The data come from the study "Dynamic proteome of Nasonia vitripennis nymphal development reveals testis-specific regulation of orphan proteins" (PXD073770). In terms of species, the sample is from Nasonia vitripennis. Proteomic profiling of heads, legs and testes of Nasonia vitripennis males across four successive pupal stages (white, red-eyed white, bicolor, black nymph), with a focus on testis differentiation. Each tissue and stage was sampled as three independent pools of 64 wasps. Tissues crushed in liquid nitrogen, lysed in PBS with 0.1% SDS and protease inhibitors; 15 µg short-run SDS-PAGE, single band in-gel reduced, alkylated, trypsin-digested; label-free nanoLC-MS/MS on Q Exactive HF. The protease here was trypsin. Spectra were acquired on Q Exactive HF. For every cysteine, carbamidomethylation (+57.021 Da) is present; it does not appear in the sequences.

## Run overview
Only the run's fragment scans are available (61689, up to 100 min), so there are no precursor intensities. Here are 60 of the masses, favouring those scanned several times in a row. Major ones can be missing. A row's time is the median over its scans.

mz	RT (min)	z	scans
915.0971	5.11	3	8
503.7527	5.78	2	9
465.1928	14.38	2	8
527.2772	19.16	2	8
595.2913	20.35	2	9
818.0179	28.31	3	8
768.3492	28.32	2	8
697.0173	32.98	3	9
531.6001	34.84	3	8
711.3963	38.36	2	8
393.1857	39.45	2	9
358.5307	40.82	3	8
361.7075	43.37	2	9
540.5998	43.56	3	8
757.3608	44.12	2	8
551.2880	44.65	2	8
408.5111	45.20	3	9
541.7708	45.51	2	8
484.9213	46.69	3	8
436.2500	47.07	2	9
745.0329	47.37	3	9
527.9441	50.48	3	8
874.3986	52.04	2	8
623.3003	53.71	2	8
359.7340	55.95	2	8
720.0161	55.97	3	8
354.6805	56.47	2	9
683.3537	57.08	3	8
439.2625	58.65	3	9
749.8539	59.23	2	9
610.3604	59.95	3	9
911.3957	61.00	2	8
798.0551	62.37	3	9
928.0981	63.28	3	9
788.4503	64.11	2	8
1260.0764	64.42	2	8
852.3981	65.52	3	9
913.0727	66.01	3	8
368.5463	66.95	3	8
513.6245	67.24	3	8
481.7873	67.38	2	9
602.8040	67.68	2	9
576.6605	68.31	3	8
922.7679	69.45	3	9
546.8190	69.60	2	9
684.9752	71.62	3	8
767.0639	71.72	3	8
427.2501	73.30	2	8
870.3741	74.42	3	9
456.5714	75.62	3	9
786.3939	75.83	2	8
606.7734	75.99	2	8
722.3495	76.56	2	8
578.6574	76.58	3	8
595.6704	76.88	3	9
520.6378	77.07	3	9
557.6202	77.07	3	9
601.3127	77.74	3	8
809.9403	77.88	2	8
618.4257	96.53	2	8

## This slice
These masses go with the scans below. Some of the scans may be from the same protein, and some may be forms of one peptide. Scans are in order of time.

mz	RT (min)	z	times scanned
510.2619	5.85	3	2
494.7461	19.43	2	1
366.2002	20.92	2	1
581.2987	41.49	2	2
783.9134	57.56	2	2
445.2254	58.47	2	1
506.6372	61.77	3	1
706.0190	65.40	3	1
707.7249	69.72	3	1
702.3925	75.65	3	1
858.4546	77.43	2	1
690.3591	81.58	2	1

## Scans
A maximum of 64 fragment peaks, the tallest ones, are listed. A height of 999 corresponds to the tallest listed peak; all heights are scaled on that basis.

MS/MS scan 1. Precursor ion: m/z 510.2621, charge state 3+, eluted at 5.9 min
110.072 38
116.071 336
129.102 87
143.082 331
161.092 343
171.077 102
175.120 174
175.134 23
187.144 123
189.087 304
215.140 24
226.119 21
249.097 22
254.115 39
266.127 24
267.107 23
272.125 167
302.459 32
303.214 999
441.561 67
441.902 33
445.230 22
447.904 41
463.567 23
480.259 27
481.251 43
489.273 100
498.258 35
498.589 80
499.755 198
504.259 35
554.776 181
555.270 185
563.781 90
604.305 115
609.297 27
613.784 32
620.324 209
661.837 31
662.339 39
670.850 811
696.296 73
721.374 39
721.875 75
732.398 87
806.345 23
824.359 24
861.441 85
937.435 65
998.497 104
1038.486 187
Assigned peaks:
mz,ion
110.072,imm. H
161.092,a2
171.077,b2-H2O
175.120,y1
187.144,int TL-CO
189.087,b2
215.140,int TL
249.097,int HE-H2O
267.107,int HE
272.125,b3-H2O
303.214,y2
480.259,int TLQH
481.251,y12³⁺
489.273,y4
499.755,y8²⁺
504.259,precursor-H2O³⁺
554.776,y9-H2O²⁺
555.270,y9-NH3²⁺
563.781,y9²⁺
604.305,y5
613.784,b11²⁺
620.324,y10²⁺
661.837,y11-H2O²⁺
662.339,y11-NH3²⁺
670.850,y11²⁺
721.374,y12²⁺
732.398,y6
861.441,y7
998.497,y8
Putative peptide: STTLQHEKDADKR
Confidence: very high
From: DNA replication licensing factor MCM5 (100116070, A0A7M7G2N5)

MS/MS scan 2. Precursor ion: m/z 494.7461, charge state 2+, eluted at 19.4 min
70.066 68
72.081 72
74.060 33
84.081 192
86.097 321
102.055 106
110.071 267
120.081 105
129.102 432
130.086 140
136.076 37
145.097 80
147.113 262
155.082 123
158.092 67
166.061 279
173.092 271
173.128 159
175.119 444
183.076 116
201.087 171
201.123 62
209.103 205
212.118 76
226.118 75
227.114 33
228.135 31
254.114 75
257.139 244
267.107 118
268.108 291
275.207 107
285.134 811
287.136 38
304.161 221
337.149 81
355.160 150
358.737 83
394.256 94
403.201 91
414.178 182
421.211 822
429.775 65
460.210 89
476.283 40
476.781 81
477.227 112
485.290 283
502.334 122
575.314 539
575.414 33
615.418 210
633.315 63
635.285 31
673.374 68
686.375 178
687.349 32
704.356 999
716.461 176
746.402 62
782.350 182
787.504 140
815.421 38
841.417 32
Assigned peaks:
mz,ion
74.060,imm. T
86.097,imm. L/I
102.055,imm. E
110.071,imm. H
120.081,imm. F
158.092,y1-NH3
175.119,y1
257.139,a2
267.107,int HE
285.134,b2
287.136,y2-NH3
304.161,y2
414.178,b3
421.211,y7²⁺
575.314,y5
704.356,y6
841.417,y7
Putative peptide: FHEGLTER
Confidence: very high
From: Alanine--glyoxylate aminotransferase (103316660, A0A7M7M6E8)
Looks chimeric with: EAATLNLKK, charge 2, m/z 494.30; its peaks: y1 147.113, b2 201.087, y2 275.207, y4 502.334, y5 615.418, y6 716.461, y7 787.504

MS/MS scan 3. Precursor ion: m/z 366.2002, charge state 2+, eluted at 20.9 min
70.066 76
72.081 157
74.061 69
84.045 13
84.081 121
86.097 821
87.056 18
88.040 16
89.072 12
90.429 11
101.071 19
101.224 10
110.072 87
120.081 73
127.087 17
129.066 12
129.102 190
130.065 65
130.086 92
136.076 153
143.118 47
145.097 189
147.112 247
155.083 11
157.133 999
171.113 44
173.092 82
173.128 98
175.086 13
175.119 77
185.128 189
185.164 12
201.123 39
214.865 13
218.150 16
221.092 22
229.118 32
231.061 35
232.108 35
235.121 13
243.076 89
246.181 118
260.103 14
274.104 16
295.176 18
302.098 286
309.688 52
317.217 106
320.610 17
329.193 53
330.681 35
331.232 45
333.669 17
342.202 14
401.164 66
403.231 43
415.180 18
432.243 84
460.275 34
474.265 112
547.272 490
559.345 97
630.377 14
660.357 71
Assigned peaks:
mz,ion
72.081,imm. V
84.081,imm. K-NH3
86.097,imm. L/I
88.040,imm. D
129.102,y1-H2O
130.086,y1-NH3
143.118,int AV-CO
147.112,y1
157.133,a2
171.113,int AV
185.128,b2
201.123,int LD-CO
229.118,int LD
231.061,int DD
246.181,y2
302.098,int DDA
317.217,y3
330.681,y6²⁺
401.164,int DDAV
415.180,b4
432.243,y4
547.272,y5
660.357,y6
Putative peptide: ALDDAVK
Confidence: very high
From: Alanine--glyoxylate aminotransferase (103316660, A0A7M7M6E8)

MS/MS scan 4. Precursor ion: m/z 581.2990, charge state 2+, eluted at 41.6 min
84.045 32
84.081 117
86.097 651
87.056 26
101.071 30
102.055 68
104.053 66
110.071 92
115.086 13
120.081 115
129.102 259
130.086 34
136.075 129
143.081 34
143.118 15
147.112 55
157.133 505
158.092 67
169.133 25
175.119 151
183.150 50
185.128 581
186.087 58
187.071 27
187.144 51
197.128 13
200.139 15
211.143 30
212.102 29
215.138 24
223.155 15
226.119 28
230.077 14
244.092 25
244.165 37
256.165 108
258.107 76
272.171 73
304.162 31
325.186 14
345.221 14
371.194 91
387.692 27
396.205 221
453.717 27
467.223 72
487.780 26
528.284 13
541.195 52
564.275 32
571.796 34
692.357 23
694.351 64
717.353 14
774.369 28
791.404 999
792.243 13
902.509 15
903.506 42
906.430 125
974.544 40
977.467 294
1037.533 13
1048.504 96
Assigned peaks:
mz,ion
84.045,imm. E-H2O
86.097,imm. L/I
87.056,imm. N
102.055,imm. E
115.086,int AA-CO
136.075,imm. Y
143.081,int AA
157.133,a2
158.092,y1-NH3
175.119,y1
185.128,b2
187.071,int AD
212.102,int PN
256.165,b3
258.107,int AAD
304.162,y2
325.186,int PNL
371.194,b4
387.692,y6-NH3²⁺
396.205,y6²⁺
453.717,y7²⁺
467.223,y3
564.275,b6-H2O
694.351,y5
791.404,y6
906.430,y7
977.467,y8
1048.504,y9
Putative peptide: LAADPNLYER
Confidence: very high
From: DNA replication licensing factor MCM5 (100116070, A0A7M7G2N5)

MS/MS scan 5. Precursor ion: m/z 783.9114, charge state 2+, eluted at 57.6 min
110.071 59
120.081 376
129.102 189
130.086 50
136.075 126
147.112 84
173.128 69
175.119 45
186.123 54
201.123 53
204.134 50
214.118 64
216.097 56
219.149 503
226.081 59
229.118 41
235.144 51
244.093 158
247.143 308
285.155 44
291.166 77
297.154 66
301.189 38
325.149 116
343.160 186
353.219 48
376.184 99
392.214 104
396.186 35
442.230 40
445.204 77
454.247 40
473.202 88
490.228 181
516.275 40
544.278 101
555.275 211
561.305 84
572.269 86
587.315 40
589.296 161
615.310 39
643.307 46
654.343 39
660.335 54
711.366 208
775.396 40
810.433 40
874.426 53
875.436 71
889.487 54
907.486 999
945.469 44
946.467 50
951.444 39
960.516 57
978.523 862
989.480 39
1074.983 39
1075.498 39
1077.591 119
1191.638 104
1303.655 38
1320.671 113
Assigned peaks:
mz,ion
120.081,imm. F
129.102,y1-H2O
130.086,y1-NH3
136.075,imm. Y
147.112,y1
186.123,y2-H2O
201.123,int VE-CO
204.134,y2
214.118,int NV
216.097,int EN-CO
219.149,a2
226.081,int EN-H2O
229.118,int VE
244.093,int EN
247.143,b2
285.155,int NVA
291.166,y3
325.149,int VEN-H2O
343.160,int VEN
353.219,int PVGV
376.184,b3
392.214,y4
442.230,int VENV
454.247,y9²⁺
473.202,b4-NH3
490.228,b4
555.275,y5
561.305,a5
572.269,b5-NH3
587.315,y12-H2O²⁺
589.296,b5
643.307,b6-NH3
654.343,y6
660.335,b6
711.366,y7
775.396,precursor-NH3²⁺
810.433,y8
907.486,y9
960.516,y10-H2O
978.523,y10
1077.591,y11
1191.638,y12
1303.655,y13-NH3
1320.671,y13
Putative peptide: FVENVAPVGVYTSGK
Confidence: very high
From: DNA replication licensing factor MCM5 (100116070, A0A7M7G2N5)

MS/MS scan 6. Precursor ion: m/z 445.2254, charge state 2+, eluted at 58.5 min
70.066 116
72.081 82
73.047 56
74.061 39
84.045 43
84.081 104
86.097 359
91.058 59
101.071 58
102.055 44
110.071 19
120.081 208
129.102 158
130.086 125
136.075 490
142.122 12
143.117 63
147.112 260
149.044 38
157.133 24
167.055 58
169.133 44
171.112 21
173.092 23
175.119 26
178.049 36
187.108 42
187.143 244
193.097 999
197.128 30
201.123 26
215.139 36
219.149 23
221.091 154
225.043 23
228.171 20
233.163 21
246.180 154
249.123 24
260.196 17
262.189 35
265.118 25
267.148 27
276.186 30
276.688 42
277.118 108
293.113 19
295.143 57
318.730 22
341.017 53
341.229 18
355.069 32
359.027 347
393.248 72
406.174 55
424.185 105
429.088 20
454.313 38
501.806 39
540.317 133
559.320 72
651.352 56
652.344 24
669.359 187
Assigned peaks:
mz,ion
72.081,imm. V
84.045,imm. E-H2O
84.081,imm. K-NH3
102.055,imm. E
120.081,imm. F
129.102,y1-H2O
130.086,y1-NH3
136.075,imm. Y
147.112,y1
193.097,a2
221.091,b2
228.171,y2-H2O
246.180,y2
249.123,int EF-CO
265.118,int YE-CO
267.148,int FF-CO
277.118,int EF
293.113,int YE
295.143,int FF
393.248,y3
406.174,int EFF-H2O
424.185,int EFF
540.317,y4
651.352,y5-H2O
669.359,y5
Putative peptide: GYEFFVK
Confidence: very high
From: Alanine--glyoxylate aminotransferase (103316660, A0A7M7M6E8)

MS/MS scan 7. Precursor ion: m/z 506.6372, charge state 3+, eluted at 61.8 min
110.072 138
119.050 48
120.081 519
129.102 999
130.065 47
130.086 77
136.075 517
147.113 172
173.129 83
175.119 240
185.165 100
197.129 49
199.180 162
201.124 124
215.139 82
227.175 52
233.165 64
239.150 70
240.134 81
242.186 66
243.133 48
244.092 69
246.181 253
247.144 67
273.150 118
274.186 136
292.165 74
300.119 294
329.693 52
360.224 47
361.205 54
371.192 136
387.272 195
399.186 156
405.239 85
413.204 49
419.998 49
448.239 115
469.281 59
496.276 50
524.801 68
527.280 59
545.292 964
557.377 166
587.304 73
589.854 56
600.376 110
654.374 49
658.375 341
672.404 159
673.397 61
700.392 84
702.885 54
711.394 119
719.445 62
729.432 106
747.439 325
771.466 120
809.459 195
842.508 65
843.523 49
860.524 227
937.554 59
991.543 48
Assigned peaks:
mz,ion
120.081,imm. F
129.102,y1-H2O
130.086,y1-NH3
147.113,y1
242.186,b2
246.181,y2
273.150,y5²⁺
300.119,int PSD
329.693,y6²⁺
361.205,y3
399.186,int PSDV
413.204,int LPSD
448.239,y4
527.280,y5-H2O
545.292,y5
600.376,b6
658.375,y6
719.445,a7
729.432,b7-H2O
747.439,b7
771.466,y7
842.508,b8-H2O
860.524,b8
Putative peptide: LKTVSAFILPSDVK
Confidence: very high
From: Alanine--glyoxylate aminotransferase (103316660, A0A7M7M6E8)

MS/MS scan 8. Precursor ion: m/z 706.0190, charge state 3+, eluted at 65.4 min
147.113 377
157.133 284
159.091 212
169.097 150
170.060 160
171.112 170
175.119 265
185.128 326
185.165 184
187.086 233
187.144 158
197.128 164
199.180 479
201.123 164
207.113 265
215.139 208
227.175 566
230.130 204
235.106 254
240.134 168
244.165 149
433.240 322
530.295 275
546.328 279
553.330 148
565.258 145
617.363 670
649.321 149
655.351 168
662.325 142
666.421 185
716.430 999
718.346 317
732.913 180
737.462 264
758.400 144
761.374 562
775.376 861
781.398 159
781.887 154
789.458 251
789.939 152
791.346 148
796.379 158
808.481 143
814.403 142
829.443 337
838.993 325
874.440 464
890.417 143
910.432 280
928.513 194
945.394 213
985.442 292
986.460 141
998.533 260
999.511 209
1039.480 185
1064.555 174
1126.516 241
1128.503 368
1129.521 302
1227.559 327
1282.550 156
Assigned peaks:
mz,ion
147.113,y1
199.180,a2
201.123,y2-NH3
227.175,b2
433.240,y4
546.328,y5
617.363,y6
716.430,y7
1282.550,b12-H2O
Putative peptide: LLVDEANNDDNSVVALSQAK picked at isotope +1
Confidence: high
From: vesicle-fusing ATPase (A0A7M7G6V3)

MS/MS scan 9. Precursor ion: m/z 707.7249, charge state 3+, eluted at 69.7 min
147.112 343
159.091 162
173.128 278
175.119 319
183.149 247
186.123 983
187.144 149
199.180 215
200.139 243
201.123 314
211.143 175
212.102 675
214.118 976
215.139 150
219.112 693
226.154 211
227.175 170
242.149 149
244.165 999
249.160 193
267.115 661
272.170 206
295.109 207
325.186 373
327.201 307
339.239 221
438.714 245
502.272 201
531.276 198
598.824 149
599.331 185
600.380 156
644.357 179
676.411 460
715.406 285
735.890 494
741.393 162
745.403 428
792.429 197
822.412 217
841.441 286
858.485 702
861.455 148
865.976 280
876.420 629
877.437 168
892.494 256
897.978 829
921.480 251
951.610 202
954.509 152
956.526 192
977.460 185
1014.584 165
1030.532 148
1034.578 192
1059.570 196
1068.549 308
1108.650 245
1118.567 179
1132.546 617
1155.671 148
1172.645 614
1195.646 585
Assigned peaks:
mz,ion
175.119,y1
186.123,a2
214.118,b2
272.170,y2
325.186,int IPN
327.201,b3
339.239,int PIK
735.890,y13²⁺
792.429,y14²⁺
865.976,y16-CH4SO²⁺
897.978,y16²⁺
954.509,y17²⁺
1068.549,y10-CH4SO
1132.546,y10
Putative peptide: NVIPNIPIKPGLEGYPM[Oxidation]PR
Confidence: high
From: DNA replication licensing factor MCM5 (100116070, A0A7M7G2N5)

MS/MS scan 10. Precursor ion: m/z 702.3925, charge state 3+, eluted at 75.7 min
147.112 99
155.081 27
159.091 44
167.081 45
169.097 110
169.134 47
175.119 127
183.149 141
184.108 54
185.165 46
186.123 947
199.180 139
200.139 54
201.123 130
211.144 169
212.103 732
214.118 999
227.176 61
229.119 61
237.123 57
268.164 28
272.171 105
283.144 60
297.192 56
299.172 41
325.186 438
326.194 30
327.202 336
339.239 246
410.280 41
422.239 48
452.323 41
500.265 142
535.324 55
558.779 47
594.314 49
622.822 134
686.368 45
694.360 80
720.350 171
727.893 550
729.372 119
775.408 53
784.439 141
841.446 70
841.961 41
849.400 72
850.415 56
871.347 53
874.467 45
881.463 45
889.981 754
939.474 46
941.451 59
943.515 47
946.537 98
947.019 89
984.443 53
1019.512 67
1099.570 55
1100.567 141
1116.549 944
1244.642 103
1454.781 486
Against scan 9, this peptide measures about 16.00 Da lighter. Recurring here: scan 9's b2, b3, y1 and y2. Shifted by that mass, divided by the ion's charge: that scan's y10 to 1116.549, y13²⁺ to 727.893, y14²⁺ to 784.439, y16²⁺ to 889.981.
Assigned peaks:
mz,ion
155.081,int PG
175.119,y1
183.149,int IP-CO
184.108,int PN-CO
186.123,a2
211.144,int IP
212.103,int PN
214.118,b2
268.164,int PGL
272.171,y2
325.186,int IPN
327.202,b3
339.239,int PIK
422.239,int PNIP
452.323,int IPIK
500.265,y4
535.324,b10-NH3²⁺
558.779,y10²⁺
622.822,y11²⁺
720.350,y6
727.893,y13²⁺
784.439,y14²⁺
849.400,y7
881.463,y16-NH3²⁺
889.981,y16²⁺
1116.549,y10
1244.642,y11
1454.781,y13
Putative peptide: NVIPNIPIKPGLEGYPMPR
Confidence: very high
From: DNA replication licensing factor MCM5 (100116070, A0A7M7G2N5)

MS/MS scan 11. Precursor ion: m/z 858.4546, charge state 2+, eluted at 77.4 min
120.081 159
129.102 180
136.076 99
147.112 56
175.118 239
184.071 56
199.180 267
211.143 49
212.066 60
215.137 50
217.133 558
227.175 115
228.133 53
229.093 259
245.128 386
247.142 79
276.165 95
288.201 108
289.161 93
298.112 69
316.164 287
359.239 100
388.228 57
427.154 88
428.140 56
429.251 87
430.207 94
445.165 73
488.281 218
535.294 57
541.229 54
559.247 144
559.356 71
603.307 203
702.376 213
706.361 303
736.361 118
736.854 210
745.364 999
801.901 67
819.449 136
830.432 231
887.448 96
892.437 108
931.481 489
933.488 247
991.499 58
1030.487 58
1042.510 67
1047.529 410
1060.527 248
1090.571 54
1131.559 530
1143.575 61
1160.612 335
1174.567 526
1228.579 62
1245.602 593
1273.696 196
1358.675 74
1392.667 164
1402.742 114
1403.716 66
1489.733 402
Assigned peaks:
mz,ion
120.081,imm. F
175.118,y1
199.180,a2
211.143,int LP
217.133,int PF-CO
227.175,b2
228.133,int QV
245.128,int PF
288.201,y2
316.164,int PFA
359.239,y3
429.251,int LPFA
430.207,int PFAN
488.281,y4
559.247,int PFANE
603.307,y5
702.376,y6
736.361,y13-H2O²⁺
736.854,y13-NH3²⁺
745.364,y13²⁺
801.901,y14²⁺
830.432,y7
931.481,y8
1042.510,y9-H2O
1060.527,y9
1174.567,y10
1228.579,y11-NH3
1245.602,y11
1392.667,y12
1489.733,y13
Putative peptide: LLPFANETQVDEALR
Confidence: very high
From: DNA replication licensing factor MCM5 (100116070, A0A7M7G2N5)

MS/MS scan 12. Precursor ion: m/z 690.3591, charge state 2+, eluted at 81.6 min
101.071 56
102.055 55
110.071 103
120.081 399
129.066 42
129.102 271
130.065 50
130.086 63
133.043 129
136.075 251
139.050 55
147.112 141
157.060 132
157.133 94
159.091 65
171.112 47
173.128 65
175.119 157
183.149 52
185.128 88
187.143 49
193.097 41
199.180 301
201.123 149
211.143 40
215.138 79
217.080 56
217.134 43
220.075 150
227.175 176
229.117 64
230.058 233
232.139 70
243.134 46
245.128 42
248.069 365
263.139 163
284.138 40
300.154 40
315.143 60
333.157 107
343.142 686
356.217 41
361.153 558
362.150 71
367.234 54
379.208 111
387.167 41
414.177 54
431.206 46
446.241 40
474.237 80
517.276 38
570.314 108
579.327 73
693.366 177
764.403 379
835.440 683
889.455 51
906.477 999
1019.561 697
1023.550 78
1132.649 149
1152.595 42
Assigned peaks:
mz,ion
120.081,imm. F
133.043,a1
157.133,int LA-CO
173.128,int SI-CO
175.119,y1
185.128,int LA
199.180,int IL-CO
201.123,int SI
220.075,a2
227.175,int IL
230.058,b2-H2O
232.139,y2
248.069,b2
333.157,a3
343.142,b3-H2O
361.153,b3
379.208,y3
446.241,a4
474.237,b4
579.327,y5
693.366,y6
764.403,y7
835.440,y8
889.455,y9-NH3
906.477,y9
1019.561,y10
1132.649,y11
Putative peptide: CSILAAANSIFGR
Confidence: very high
From: DNA replication licensing factor MCM5 (100116070, A0A7M7G2N5)

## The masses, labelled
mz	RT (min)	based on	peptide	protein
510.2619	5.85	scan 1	STTLQHEKDADKR	DNA replication licensing factor MCM5 (A0A7M7G2N5)
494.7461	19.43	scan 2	FHEGLTER	Alanine--glyoxylate aminotransferase (A0A7M7M6E8)
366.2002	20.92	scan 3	ALDDAVK	Alanine--glyoxylate aminotransferase (A0A7M7M6E8)
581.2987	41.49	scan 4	LAADPNLYER	DNA replication licensing factor MCM5 (A0A7M7G2N5)
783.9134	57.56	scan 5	FVENVAPVGVYTSGK	DNA replication licensing factor MCM5 (A0A7M7G2N5)
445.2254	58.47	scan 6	GYEFFVK	Alanine--glyoxylate aminotransferase (A0A7M7M6E8)
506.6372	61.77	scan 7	LKTVSAFILPSDVK	Alanine--glyoxylate aminotransferase (A0A7M7M6E8)
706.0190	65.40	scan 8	LLVDEANNDDNSVVALSQAK picked at isotope +1	vesicle-fusing ATPase (A0A7M7G6V3)
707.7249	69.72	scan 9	NVIPNIPIKPGLEGYPM[Oxidation]PR	DNA replication licensing factor MCM5 (A0A7M7G2N5)
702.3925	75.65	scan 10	NVIPNIPIKPGLEGYPMPR	DNA replication licensing factor MCM5 (A0A7M7G2N5)
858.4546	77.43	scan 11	LLPFANETQVDEALR	DNA replication licensing factor MCM5 (A0A7M7G2N5)
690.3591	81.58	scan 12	CSILAAANSIFGR	DNA replication licensing factor MCM5 (A0A7M7G2N5)

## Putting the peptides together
- Scans 1, 4, 5, 9, 10, 11 and 12: 6 peptides of DNA replication licensing factor MCM5 (100116070, A0A7M7G2N5). These scans cover residues 173-191, 326-335, 394-408, 483-495, 594-606 and 631-645 of its 737 residues.
- Scans 2, 3, 6 and 7: 4 peptides of Alanine--glyoxylate aminotransferase (103316660, A0A7M7M6E8). These scans cover residues 299-313, 319-332 and 380-386 of its 400 residues.